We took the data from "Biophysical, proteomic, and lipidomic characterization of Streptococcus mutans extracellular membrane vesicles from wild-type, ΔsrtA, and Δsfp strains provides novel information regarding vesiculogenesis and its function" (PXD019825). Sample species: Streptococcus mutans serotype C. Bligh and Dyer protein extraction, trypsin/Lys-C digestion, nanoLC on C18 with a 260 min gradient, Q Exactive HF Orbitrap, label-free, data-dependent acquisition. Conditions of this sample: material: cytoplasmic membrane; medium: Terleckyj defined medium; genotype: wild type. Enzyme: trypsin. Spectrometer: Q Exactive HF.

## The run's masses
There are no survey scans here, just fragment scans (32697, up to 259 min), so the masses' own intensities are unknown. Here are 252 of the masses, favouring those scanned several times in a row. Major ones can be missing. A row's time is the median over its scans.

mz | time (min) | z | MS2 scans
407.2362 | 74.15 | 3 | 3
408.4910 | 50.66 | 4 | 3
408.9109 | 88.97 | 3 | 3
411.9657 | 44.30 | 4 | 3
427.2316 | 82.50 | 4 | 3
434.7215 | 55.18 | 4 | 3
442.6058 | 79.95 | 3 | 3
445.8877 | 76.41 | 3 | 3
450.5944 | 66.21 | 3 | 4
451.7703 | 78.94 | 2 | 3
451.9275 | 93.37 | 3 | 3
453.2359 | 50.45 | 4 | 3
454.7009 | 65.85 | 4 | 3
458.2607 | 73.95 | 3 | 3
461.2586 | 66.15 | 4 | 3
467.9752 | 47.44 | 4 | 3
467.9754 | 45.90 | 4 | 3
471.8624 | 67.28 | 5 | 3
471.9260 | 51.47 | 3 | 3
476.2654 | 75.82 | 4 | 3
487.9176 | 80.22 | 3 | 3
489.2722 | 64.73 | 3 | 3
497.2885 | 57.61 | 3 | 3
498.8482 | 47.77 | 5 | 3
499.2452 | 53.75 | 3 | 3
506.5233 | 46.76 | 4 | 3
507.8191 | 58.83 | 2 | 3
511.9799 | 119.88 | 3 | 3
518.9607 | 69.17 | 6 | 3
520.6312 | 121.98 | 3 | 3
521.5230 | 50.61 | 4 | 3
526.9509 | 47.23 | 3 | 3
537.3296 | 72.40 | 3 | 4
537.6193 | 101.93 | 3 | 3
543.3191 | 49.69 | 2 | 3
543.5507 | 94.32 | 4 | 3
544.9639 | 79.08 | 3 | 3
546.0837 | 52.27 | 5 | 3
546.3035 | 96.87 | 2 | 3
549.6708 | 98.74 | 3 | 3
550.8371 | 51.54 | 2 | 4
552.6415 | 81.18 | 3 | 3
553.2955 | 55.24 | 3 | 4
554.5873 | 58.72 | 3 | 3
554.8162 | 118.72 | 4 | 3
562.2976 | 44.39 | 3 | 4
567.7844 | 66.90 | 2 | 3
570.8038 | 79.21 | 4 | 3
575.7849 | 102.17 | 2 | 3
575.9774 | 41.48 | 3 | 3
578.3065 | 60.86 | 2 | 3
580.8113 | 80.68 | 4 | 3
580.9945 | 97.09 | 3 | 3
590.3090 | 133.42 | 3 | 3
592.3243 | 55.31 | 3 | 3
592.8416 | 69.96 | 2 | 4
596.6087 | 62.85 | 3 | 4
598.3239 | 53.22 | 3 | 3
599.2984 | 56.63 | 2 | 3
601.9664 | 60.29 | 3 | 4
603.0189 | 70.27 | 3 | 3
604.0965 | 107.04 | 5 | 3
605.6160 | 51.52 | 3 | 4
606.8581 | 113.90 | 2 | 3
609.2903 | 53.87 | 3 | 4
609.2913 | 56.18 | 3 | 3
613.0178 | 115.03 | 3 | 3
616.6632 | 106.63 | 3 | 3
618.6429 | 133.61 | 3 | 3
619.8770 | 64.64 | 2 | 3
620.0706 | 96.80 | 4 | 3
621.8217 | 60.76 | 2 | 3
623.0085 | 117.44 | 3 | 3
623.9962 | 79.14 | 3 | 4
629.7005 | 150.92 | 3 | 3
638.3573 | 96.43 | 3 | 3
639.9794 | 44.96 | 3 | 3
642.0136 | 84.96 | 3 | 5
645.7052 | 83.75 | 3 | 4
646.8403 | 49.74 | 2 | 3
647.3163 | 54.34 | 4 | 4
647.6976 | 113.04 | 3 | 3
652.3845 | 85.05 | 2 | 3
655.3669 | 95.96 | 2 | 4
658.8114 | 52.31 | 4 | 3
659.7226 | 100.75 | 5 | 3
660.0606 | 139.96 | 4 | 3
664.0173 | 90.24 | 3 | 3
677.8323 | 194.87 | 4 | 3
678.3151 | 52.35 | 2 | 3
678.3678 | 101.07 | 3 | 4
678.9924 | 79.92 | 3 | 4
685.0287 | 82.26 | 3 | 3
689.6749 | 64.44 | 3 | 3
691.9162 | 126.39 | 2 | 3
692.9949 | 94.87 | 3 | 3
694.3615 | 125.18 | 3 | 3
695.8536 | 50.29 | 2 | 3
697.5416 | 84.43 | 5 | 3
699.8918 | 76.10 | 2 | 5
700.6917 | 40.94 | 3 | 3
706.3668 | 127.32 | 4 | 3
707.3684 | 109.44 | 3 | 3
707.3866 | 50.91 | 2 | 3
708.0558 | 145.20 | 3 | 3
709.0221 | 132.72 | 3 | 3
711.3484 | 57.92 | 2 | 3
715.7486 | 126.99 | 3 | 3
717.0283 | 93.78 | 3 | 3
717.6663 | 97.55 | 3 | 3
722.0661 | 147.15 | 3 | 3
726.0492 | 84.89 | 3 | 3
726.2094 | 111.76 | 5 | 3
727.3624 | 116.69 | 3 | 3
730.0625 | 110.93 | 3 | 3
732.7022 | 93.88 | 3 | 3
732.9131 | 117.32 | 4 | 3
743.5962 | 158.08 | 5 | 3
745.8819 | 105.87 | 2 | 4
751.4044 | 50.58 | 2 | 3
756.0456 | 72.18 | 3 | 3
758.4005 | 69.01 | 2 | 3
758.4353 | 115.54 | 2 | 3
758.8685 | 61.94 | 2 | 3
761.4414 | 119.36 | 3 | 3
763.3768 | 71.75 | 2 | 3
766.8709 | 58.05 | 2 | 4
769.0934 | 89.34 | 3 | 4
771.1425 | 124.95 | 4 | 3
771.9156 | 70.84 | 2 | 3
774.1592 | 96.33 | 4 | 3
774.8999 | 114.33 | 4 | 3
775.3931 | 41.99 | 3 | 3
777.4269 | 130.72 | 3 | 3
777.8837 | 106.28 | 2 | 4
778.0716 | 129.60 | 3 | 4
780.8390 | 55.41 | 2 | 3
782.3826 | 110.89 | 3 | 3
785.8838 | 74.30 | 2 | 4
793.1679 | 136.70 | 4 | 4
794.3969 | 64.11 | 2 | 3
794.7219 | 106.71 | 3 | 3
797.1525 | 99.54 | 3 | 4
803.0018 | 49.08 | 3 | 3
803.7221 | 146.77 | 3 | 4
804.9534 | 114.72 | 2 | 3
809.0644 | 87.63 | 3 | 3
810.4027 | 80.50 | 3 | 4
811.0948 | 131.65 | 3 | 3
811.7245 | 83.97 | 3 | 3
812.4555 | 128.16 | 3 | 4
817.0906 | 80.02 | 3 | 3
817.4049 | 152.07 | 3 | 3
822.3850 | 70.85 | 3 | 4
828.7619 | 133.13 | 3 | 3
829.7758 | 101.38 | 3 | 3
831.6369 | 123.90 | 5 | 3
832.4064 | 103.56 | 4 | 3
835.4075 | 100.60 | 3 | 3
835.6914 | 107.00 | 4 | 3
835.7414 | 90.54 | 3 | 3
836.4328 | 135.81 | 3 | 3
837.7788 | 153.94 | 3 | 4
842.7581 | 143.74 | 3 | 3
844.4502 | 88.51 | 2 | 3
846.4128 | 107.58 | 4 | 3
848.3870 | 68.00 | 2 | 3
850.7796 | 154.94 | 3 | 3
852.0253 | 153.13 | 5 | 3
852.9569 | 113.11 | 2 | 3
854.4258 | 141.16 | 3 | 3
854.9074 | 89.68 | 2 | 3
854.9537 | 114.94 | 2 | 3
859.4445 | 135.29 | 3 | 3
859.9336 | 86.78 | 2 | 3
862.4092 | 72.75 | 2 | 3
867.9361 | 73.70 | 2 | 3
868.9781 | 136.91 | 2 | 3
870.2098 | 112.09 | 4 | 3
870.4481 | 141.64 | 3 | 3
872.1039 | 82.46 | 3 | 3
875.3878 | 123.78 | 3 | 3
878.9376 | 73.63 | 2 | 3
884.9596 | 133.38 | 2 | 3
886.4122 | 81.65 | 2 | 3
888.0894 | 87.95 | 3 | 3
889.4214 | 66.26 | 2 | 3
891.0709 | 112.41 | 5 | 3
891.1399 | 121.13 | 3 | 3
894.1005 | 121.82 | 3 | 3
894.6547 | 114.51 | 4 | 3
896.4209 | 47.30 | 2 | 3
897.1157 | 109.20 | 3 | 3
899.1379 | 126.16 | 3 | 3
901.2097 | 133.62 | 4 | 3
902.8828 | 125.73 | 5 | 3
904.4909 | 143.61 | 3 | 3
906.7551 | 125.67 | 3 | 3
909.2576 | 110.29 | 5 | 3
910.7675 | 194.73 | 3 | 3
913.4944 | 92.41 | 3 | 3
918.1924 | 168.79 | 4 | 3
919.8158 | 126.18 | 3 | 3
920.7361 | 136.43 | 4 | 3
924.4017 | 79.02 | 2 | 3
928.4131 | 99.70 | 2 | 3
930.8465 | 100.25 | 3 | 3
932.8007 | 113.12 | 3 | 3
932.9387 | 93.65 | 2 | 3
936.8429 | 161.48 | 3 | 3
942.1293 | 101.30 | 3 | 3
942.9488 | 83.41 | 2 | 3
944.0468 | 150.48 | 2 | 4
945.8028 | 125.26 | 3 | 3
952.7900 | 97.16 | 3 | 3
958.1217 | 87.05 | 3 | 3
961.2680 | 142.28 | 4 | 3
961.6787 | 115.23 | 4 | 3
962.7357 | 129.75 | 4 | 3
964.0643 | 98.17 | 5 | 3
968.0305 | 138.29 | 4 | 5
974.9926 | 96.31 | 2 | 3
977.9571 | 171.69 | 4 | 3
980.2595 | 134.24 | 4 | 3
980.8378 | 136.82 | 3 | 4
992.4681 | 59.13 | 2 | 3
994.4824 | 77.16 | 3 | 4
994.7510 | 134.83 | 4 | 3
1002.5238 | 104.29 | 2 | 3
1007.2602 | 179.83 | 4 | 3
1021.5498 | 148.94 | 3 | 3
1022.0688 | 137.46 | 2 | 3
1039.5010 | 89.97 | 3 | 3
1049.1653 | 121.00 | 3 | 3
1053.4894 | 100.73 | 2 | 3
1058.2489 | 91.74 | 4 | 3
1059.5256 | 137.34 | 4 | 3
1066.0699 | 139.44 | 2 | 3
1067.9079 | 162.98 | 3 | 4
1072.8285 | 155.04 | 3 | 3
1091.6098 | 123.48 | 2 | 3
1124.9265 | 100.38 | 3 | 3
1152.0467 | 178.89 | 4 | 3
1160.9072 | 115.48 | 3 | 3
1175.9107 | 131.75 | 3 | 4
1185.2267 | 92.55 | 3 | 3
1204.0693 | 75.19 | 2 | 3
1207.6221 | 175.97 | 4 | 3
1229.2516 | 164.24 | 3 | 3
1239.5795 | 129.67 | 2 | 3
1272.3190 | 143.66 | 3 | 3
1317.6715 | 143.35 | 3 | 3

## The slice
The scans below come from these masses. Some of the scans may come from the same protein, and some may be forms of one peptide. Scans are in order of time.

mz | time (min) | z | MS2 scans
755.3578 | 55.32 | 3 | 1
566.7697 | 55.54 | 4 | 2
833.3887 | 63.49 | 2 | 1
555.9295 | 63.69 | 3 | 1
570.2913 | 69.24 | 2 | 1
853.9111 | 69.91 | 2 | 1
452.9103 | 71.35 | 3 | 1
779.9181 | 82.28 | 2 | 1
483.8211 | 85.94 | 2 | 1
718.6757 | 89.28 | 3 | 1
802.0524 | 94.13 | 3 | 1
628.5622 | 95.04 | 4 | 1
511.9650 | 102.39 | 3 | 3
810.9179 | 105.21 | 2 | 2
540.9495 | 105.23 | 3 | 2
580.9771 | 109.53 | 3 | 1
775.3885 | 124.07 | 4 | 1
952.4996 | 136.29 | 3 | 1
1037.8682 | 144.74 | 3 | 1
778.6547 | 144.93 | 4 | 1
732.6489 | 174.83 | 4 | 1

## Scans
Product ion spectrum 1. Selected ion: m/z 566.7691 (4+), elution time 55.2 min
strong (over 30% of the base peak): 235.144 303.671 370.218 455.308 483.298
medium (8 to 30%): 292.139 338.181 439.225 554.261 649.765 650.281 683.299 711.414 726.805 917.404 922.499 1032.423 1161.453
Proposed sequence: RVNILDTPGHEDFSEDTYR [99%]
From: Peptide chain release factor 3 (prfC, Q8DV91)
Annotation:
  338.181 y2
  439.225 y3
  554.261 y4
  683.299 y5
  917.404 y7
  1032.423 y8
  1161.453 y9
  649.765 y10²⁺
  726.805 y12²⁺
  370.218 b3
  483.298 b4
  711.414 b6
  455.308 a4
  292.139 internal PGH

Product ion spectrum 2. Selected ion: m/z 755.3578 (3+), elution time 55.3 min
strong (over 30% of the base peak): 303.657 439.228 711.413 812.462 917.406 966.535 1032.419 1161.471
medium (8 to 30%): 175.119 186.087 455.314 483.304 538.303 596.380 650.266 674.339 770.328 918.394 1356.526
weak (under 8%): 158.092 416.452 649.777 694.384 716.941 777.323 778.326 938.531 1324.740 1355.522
The same neutral mass as scan 1, at another charge and at about the same time. The peaks in common include scan 1's b4, b6, y3, y7, y8, y9 and y10²⁺.
Proposed sequence: RVNILDTPGHEDFSEDTYR [99%]
From: Peptide chain release factor 3 (prfC, Q8DV91)
Annotation:
  175.119 y1
  439.228 y3
  770.328 y6
  917.406 y7
  1032.419 y8
  1161.471 y9
  649.777 y10²⁺
  777.323 y13²⁺
  483.304 b4
  596.380 b5
  711.413 b6
  812.462 b7
  966.535 b9
  674.339 b12²⁺
  158.092 y1-NH3
  694.384 b6-NH3

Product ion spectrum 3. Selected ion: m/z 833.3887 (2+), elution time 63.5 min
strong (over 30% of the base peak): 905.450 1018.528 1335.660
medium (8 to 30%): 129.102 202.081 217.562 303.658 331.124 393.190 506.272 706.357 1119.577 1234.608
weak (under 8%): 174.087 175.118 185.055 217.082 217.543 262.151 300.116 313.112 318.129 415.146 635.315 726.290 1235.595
Proposed sequence: NSETDTIAQAELMSR [99%]
From: DNA gyrase subunit A (gyrA, A0A0D6A8N1)
Annotation:
  175.118 y1
  262.151 y2
  393.190 y3
  506.272 y4
  635.315 y5
  706.357 y6
  905.450 y8
  1018.528 y9
  1119.577 y10
  1234.608 y11
  1335.660 y12
  202.081 b2
  331.124 b3
  185.055 b2-NH3
  313.112 b3-H2O
  415.146 b4-NH3
  174.087 a2
  217.082 internal SE
  300.116 internal SET-H2O
  318.129 internal SET

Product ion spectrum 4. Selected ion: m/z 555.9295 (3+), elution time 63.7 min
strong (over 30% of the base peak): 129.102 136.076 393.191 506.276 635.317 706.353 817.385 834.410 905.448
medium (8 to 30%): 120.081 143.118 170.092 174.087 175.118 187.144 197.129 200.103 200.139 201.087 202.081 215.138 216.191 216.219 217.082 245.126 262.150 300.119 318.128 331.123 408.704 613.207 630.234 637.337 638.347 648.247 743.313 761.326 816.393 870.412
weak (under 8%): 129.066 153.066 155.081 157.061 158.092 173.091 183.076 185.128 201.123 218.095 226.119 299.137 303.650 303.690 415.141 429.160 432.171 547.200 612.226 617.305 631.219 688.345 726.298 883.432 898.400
Same neutral mass as scan 3, in a different charge state and at about the same time. Shared peaks include that scan's b3, y1, y2, y3, y4, y5, y6 and y8.
Proposed sequence: NSETDTIAQAELMSR [99%]
From: DNA gyrase subunit A (gyrA, A0A0D6A8N1)
Annotation:
  175.118 y1
  262.150 y2
  393.191 y3
  506.276 y4
  635.317 y5
  706.353 y6
  834.410 y7
  905.448 y8
  202.081 b2
  331.123 b3
  432.171 b4
  547.200 b5
  648.247 b6
  761.326 b7
  158.092 y1-NH3
  245.126 y2-NH3
  617.305 y5-H2O
  688.345 y6-H2O
  817.385 y7-NH3
  408.704 y7-H2O²⁺
  415.141 b4-NH3
  630.234 b6-H2O
  631.219 b6-NH3
  743.313 b7-H2O
  174.087 a2
  173.091 internal AE-CO
  183.076 internal AE-H2O
  185.128 internal IA
  187.144 internal TI-CO
  197.129 internal TI-H2O
  200.103 internal AQ
  201.087 internal AE
  215.138 internal TI
  217.082 internal SE
  300.119 internal SET-H2O
  318.128 internal SET

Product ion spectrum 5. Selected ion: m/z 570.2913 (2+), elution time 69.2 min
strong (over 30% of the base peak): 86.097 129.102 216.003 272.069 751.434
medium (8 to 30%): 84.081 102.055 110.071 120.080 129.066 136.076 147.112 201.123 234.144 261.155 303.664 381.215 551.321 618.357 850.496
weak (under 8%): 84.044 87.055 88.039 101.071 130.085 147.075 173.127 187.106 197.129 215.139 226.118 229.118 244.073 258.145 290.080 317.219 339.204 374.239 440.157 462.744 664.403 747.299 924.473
Proposed sequence: EC[+57.0215]VSLGLFSK [99%]
From: Metal ABC transporter ATP-binding protein (IGS65_008605, A0AAX1K2Z2)
Annotation:
  147.112 y1
  234.144 y2
  381.215 y3
  551.321 y5
  664.403 y6
  751.434 y7
  850.496 y8
  290.080 b2
  129.102 y1-H2O
  130.085 y1-NH3
  272.069 b2-H2O
  102.055 a1
  173.127 internal SL-CO
  187.106 internal VS
  201.123 internal SL
  258.145 internal SLG
  84.044 imm E-H2O
  84.081 imm K-NH3
  86.097 imm L/I
  120.080 imm F

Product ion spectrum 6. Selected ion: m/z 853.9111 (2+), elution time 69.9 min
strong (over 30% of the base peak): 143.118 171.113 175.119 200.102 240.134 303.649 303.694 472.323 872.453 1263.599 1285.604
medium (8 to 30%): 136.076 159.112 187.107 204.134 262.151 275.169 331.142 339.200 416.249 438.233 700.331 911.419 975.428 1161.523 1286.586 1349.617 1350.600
Proposed sequence: GISVTSSVM[+15.9949]QFDYAGK picked at isotope +1 [99%]
From: Peptide chain release factor 3 (prfC, Q8DV91)
Annotation:
  204.134 y2
  275.169 y3
  438.233 y4
  700.331 y6
  975.428 y8
  1161.523 y10
  1349.617 y12
  171.113 b2
  187.107 y2-NH3
  911.419 y8-CH4SO
  1285.604 y12-CH4SO
  240.134 b3-H2O
  339.200 b4-H2O
  143.118 a2
  136.076 imm Y

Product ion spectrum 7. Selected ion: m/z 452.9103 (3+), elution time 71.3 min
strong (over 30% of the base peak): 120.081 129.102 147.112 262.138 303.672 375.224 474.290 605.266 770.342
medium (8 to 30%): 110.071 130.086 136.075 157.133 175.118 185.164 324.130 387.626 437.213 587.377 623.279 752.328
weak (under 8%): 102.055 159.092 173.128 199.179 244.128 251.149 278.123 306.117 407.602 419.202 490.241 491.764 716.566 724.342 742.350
Proposed sequence: EGHLADFIVLDK [99%]
From: N-acetylglucosamine-6-phosphate deacetylase (nagA, A0AAX1K083)
Annotation:
  147.112 y1
  262.138 y2
  375.224 y3
  474.290 y4
  587.377 y5
  324.130 b3
  437.213 b4
  623.279 b6
  770.342 b7
  129.102 y1-H2O
  130.086 y1-NH3
  244.128 y2-H2O
  306.117 b3-H2O
  419.202 b4-H2O
  490.241 b5-H2O
  605.266 b6-H2O
  752.328 b7-H2O
  102.055 a1
  742.350 a7
  251.149 internal HL
  110.071 imm H
  120.081 imm F

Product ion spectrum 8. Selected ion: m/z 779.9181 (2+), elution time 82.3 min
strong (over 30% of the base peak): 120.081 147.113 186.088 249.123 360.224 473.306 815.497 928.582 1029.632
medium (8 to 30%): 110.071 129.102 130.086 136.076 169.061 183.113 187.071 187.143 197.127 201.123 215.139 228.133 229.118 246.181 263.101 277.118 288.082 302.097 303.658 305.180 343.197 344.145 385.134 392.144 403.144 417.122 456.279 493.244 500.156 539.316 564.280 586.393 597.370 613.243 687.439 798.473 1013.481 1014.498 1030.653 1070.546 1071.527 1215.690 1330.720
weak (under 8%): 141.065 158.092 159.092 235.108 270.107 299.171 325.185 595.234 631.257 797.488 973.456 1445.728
Proposed sequence: LDDGETIQTIINVK [99%]
From: DNA gyrase subunit A (gyrA, A0A0D6A8N1)
Annotation:
  147.113 y1
  246.181 y2
  360.224 y3
  473.306 y4
  586.393 y5
  687.439 y6
  815.497 y7
  928.582 y8
  1029.632 y9
  1215.690 y11
  1330.720 y12
  229.118 b2
  344.145 b3
  631.257 b6
  973.456 b9
  129.102 y1-H2O
  130.086 y1-NH3
  343.197 y3-NH3
  456.279 y4-NH3
  797.488 y7-H2O
  798.473 y7-NH3
  613.243 b6-H2O
  201.123 a2
  169.061 internal GE-H2O
  187.071 internal GE
  187.143 internal TI-CO
  197.127 internal TI-H2O
  215.139 internal TI
  228.133 internal IN
  288.082 internal DDG
  302.097 internal DGE
  403.144 internal DGET
  417.122 internal DDGE

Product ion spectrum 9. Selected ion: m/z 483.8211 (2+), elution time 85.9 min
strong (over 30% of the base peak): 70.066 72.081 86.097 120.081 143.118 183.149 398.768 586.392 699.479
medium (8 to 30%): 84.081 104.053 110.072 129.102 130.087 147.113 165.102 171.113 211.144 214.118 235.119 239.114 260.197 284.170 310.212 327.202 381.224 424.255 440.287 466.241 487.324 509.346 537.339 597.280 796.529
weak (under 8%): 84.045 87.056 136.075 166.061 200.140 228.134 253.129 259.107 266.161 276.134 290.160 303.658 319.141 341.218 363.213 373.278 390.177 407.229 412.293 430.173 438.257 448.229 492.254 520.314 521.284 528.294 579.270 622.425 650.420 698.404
Proposed sequence: GLPIVNLLK [99%]
From: DNA gyrase subunit A (gyrA, A0A0D6A8N1)
Annotation:
  147.113 y1
  260.197 y2
  373.278 y3
  487.324 y4
  586.392 y5
  699.479 y6
  796.529 y7
  398.768 y7²⁺
  171.113 b2
  129.102 y1-H2O
  130.087 y1-NH3
  143.118 a2
  183.149 internal LP-CO
  200.140 internal NL-CO
  211.144 internal LP
  214.118 internal VN
  228.134 internal NL
  310.212 internal PIV
  327.202 internal IVN
  341.218 internal NLL
  424.255 internal PIVN
  440.287 internal IVNL
  537.339 internal PIVNL
  650.420 internal PIVNLL
  70.066 imm P
  72.081 imm V
  84.081 imm K-NH3
  86.097 imm L/I
  87.056 imm N
Looks chimeric with: HTLNMVFQNFGLFPHK (4+, m/z 483.25): b2 239.114, y2 284.170, y3 381.224, b4 466.241, y4 528.294, b5 597.280

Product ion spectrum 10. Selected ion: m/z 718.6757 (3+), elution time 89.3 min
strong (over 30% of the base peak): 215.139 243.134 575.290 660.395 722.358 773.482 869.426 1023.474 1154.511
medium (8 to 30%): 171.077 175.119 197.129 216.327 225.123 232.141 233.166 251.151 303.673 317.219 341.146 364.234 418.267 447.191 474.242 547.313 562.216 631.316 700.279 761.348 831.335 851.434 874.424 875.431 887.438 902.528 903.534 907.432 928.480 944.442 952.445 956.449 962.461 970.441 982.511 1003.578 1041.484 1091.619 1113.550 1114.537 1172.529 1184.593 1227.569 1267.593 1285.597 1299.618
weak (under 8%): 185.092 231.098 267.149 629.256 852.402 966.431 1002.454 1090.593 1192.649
Proposed sequence: ELVSTSTHDAMLFFTNQGR [90%]
From: DNA gyrase subunit A (gyrA, A0A0D6A8N1)
Annotation:
  175.119 y1
  232.141 y2
  474.242 y4
  575.290 y5
  722.358 y6
  869.426 y7
  982.511 y8
  1113.550 y9
  1184.593 y10
  1299.618 y11
  956.449 y17²⁺
  243.134 b2
  970.441 b9
  1041.484 b10
  1172.529 b11
  1285.597 b12
  852.402 y7-NH3
  225.123 b2-H2O
  952.445 b9-H2O
  1023.474 b10-H2O
  1154.511 b11-H2O
  1267.593 b12-H2O
  215.139 a2

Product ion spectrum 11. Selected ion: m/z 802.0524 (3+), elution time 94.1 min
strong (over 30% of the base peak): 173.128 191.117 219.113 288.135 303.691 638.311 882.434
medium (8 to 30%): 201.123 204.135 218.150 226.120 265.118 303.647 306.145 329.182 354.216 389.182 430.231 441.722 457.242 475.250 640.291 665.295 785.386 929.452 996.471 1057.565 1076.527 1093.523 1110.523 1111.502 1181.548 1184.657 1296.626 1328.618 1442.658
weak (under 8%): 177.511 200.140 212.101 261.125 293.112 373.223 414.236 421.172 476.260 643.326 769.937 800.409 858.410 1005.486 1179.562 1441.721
Proposed sequence: FASIEDGDKLFANNPFYEQAK [99%]
From: Peptide chain release factor 3 (prfC, Q8DV91)
Annotation:
  218.150 y2
  475.250 y4
  638.311 y5
  785.386 y6
  882.434 y7
  441.722 y7²⁺
  996.471 y8
  1110.523 y9
  1181.548 y10
  1328.618 y11
  1441.721 y12
  1093.523 y19²⁺
  219.113 b2
  306.145 b3
  1076.527 b10
  200.140 y2-H2O
  201.123 y2-NH3
  329.182 y3-NH3
  457.242 y4-H2O
  288.135 b3-H2O
  191.117 a2
  212.101 internal NP
  265.118 internal YE-CO
  293.112 internal YE
  414.236 internal GDKL
  421.172 internal YEQ
  665.295 internal PFYEQ

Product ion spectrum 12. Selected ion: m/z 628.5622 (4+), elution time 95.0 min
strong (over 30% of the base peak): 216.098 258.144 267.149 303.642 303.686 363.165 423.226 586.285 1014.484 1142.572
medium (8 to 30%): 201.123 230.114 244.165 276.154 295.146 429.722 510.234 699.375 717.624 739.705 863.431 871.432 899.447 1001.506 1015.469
Proposed sequence: FFSQFIKEDNIKDAELYFEK [90%]
From: VTT domain-containing protein (IGS65_009030, A0AAX1K229)
Annotation:
  276.154 y2
  423.226 y3
  586.285 y4
  699.375 y5
  899.447 y7
  1014.484 y8
  871.432 y14²⁺
  1001.506 y16²⁺
  739.705 y18³⁺
  295.146 b2
  510.234 b4
  1142.572 b9
  258.144 y2-H2O
  267.149 a2
  216.098 internal SQ
  363.165 internal FSQ

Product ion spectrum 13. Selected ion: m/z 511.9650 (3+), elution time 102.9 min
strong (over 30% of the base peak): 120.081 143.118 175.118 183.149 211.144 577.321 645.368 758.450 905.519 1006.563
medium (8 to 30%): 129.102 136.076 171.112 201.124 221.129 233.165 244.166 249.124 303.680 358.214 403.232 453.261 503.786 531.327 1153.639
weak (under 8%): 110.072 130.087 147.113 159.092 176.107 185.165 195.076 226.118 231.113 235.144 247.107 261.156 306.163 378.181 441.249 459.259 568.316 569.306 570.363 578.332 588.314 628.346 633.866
Proposed sequence: GIPIFTFINKLDR [99%]
From: Peptide chain release factor 3 (prfC, Q8DV91)
Annotation:
  175.118 y1
  403.232 y3
  531.327 y4
  645.368 y5
  758.450 y6
  905.519 y7
  453.261 y7²⁺
  1006.563 y8
  503.786 y8²⁺
  1153.639 y9
  577.321 y9²⁺
  633.866 y10²⁺
  171.112 b2
  628.346 y5-NH3
  568.316 y9-H2O²⁺
  143.118 a2
  183.149 internal IP-CO
  211.144 internal IP
  221.129 internal FT-CO
  231.113 internal FT-H2O
  249.124 internal FT
  358.214 internal PIF
  459.259 internal PIFT
  120.081 imm F

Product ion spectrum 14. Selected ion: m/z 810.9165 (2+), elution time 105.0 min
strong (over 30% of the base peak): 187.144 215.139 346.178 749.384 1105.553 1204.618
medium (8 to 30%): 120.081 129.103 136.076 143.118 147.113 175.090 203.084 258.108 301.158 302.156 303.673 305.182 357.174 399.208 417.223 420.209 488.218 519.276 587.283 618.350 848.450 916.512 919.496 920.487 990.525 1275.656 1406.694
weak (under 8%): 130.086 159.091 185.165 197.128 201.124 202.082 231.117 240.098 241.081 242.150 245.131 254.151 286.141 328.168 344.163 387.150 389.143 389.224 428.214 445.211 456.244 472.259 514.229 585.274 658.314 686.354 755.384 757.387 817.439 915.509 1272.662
Proposed sequence: TLMAVDAAVMVVDSAK [99%]
From: Peptide chain release factor 3 (prfC, Q8DV91)
Annotation:
  147.113 y1
  305.182 y3
  420.209 y4
  519.276 y5
  618.350 y6
  749.384 y7
  848.450 y8
  919.496 y9
  990.525 y10
  1105.553 y11
  1204.618 y12
  1275.656 y13
  1406.694 y14
  215.139 b2
  346.178 b3
  129.103 y1-H2O
  130.086 y1-NH3
  201.124 y2-NH3
  197.128 b2-H2O
  328.168 b3-H2O
  399.208 b4-H2O
  755.384 b8-H2O
  187.144 a2
  175.090 internal MA-CO
  203.084 internal MA
  231.117 internal VM
  242.150 internal AAV
  245.131 internal LM
  258.108 internal DAA
  286.141 internal AVD
  357.174 internal AVDA
  445.211 internal MVVD

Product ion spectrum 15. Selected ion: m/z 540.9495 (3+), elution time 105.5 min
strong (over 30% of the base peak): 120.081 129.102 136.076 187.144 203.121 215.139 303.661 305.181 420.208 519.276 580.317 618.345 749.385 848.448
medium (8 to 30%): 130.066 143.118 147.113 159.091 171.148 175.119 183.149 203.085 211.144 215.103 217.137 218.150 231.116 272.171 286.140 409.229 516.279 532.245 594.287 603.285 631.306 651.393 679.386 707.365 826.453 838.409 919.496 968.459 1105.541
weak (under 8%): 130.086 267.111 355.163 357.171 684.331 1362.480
Same neutral mass as scan 14, at another charge. Shared peaks include that scan's y3, y4, y5, y6, y7, y8, y9 and y11.
Proposed sequence: TLMAVDAAVMVVDSAK [99%]
From: Peptide chain release factor 3 (prfC, Q8DV91)
Annotation:
  147.113 y1
  218.150 y2
  305.181 y3
  420.208 y4
  519.276 y5
  618.345 y6
  749.385 y7
  848.448 y8
  919.496 y9
  1105.541 y11
  215.139 b2
  516.279 b5
  631.306 b6
  129.102 y1-H2O
  130.086 y1-NH3
  684.331 b7-H2O
  187.144 a2
  203.085 internal MA
  203.121 internal VM-CO
  215.103 internal VD
  231.116 internal VM
  286.140 internal AVD

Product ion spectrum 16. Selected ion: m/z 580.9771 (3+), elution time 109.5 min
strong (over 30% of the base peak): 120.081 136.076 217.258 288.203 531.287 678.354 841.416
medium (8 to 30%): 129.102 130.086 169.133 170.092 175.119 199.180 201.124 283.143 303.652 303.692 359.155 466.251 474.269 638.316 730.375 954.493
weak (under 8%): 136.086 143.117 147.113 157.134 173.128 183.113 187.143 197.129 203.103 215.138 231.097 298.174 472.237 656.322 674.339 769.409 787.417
Proposed sequence: TTITEQLLYFGGEIR [99%]
From: Peptide chain release factor 3 (prfC, Q8DV91)
Annotation:
  175.119 y1
  288.203 y2
  474.269 y4
  531.287 y5
  678.354 y6
  841.416 y7
  954.493 y8
  203.103 b2
  674.339 b6
  787.417 b7
  298.174 b3-H2O
  656.322 b6-H2O
  769.409 b7-H2O
  187.143 internal TI-CO
  197.129 internal TI-H2O
  215.138 internal TI
  231.097 internal TE
  359.155 internal TEQ
  472.237 internal ITEQ
  120.081 imm F
  136.076 imm Y

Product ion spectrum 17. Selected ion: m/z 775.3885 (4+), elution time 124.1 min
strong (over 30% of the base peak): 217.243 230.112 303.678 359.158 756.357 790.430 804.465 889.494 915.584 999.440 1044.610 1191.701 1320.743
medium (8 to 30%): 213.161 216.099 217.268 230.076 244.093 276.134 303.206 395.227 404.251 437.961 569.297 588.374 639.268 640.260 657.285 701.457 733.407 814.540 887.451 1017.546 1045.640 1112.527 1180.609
Proposed sequence: ENVENAVAGDIIGVYDTGTYQVGDTLTVGK [90%]
From: Peptide chain release factor 3 (prfC, Q8DV91)
Annotation:
  303.206 y3
  404.251 y4
  733.407 y7
  790.430 y8
  889.494 y9
  1017.546 y10
  1180.609 y11
  244.093 b2
  657.285 b6
  756.357 b7
  999.440 b10
  1112.527 b11
  639.268 b6-H2O
  640.260 b6-NH3
  216.099 a2

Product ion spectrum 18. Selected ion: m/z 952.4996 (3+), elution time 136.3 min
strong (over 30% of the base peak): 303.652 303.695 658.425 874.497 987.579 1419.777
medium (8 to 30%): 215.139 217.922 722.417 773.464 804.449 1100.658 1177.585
Proposed sequence: NGPLAGLVTVNDDEDIMIITDTGVIIR picked at isotope +1 [55%]
From: DNA gyrase subunit A (gyrA, A0A0D6A8N1), if the peptide is right
Annotation:
  658.425 y6
  874.497 y8
  987.579 y9
  1100.658 y10
  722.417 b8
  215.139 internal IT

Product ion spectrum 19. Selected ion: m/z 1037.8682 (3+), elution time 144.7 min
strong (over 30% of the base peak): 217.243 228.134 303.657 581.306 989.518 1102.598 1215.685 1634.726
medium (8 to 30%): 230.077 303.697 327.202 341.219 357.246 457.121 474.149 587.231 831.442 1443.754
Proposed sequence: DNDELINVLLTNGQEDIIIGTHLGYSVR [90%]
From: DNA gyrase subunit A (gyrA, A0A0D6A8N1)
Annotation:
  581.306 y5
  831.442 y7
  989.518 y9
  1102.598 y10
  1215.685 y11
  230.077 b2
  474.149 b4
  587.231 b5
  457.121 b4-NH3
  228.134 internal IN
  327.202 internal INV
  341.219 internal LIN

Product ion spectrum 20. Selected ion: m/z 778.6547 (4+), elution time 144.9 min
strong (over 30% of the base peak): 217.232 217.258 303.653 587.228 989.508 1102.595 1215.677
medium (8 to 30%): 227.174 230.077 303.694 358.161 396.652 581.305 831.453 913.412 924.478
Same neutral mass as scan 19, at another charge and at about the same time. Recurring here: scan 19's b2, b5, y5, y7, y9, y10 and y11.
Proposed sequence: DNDELINVLLTNGQEDIIIGTHLGYSVR [90%]
From: DNA gyrase subunit A (gyrA, A0A0D6A8N1)
Annotation:
  581.305 y5
  831.453 y7
  989.508 y9
  1102.595 y10
  1215.677 y11
  230.077 b2
  587.228 b5
  913.412 b8
  227.174 internal LI
  358.161 internal DEL

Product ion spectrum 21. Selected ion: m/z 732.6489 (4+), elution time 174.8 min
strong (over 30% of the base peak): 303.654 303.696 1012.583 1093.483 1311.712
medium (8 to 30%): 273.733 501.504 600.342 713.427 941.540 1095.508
Proposed sequence: DKIQSEYNDLLALIADLADILAKPER [60%]
From: DNA gyrase subunit A (gyrA, A0A0D6A8N1), if the peptide is right
Annotation:
  600.342 y5
  713.427 y6
  941.540 y8
  1012.583 y9
  1311.712 y12
  1093.483 b9

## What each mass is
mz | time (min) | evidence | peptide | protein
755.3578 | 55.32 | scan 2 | RVNILDTPGHEDFSEDTYR | prfC
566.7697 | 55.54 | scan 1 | RVNILDTPGHEDFSEDTYR | prfC
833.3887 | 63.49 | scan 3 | NSETDTIAQAELMSR | gyrA
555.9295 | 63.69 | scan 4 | NSETDTIAQAELMSR | gyrA
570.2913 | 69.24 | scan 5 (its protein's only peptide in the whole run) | EC[+57.0215]VSLGLFSK | Metal ABC transporter ATP-binding protein (A0AAX1K2Z2) (rests on one peptide)
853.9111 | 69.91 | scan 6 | GISVTSSVM[+15.9949]QFDYAGK picked at isotope +1 | prfC
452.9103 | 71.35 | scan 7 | EGHLADFIVLDK | nagA
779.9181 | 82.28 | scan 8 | LDDGETIQTIINVK | gyrA
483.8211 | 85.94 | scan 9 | GLPIVNLLK | gyrA
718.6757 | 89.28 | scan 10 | ELVSTSTHDAMLFFTNQGR | gyrA
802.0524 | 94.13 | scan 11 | FASIEDGDKLFANNPFYEQAK | prfC
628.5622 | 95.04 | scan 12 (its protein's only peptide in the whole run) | FFSQFIKEDNIKDAELYFEK | VTT domain-containing protein (A0AAX1K229) (rests on one peptide)
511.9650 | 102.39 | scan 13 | GIPIFTFINKLDR | prfC
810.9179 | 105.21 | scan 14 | TLMAVDAAVMVVDSAK | prfC
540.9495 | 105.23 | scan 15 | TLMAVDAAVMVVDSAK | prfC
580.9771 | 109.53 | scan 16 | TTITEQLLYFGGEIR | prfC
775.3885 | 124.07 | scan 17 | ENVENAVAGDIIGVYDTGTYQVGDTLTVGK | prfC
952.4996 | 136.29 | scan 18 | NGPLAGLVTVNDDEDIMIITDTGVIIR picked at isotope +1 (uncertain) | gyrA, if the peptide is right
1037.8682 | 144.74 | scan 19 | DNDELINVLLTNGQEDIIIGTHLGYSVR | gyrA
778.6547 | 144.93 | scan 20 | DNDELINVLLTNGQEDIIIGTHLGYSVR | gyrA
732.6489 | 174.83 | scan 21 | DKIQSEYNDLLALIADLADILAKPER (uncertain) | gyrA, if the peptide is right

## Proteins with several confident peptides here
- Scans 1, 2, 6, 11, 13, 14, 15, 16 and 17: 7 peptides of Peptide chain release factor 3 (prfC, Q8DV91). These scans cover residues 24-38, 64-114, 131-143, 196-216 and 343-372 of its 514 residues.
- Scans 3, 4, 8, 9, 10, 19 and 20: 5 peptides of DNA gyrase subunit A (gyrA, A0A0D6A8N1). These scans cover residues 401-415, 549-567, 585-607 and 648-675 of its 825 residues. Scans 18 and 21 may belong here too.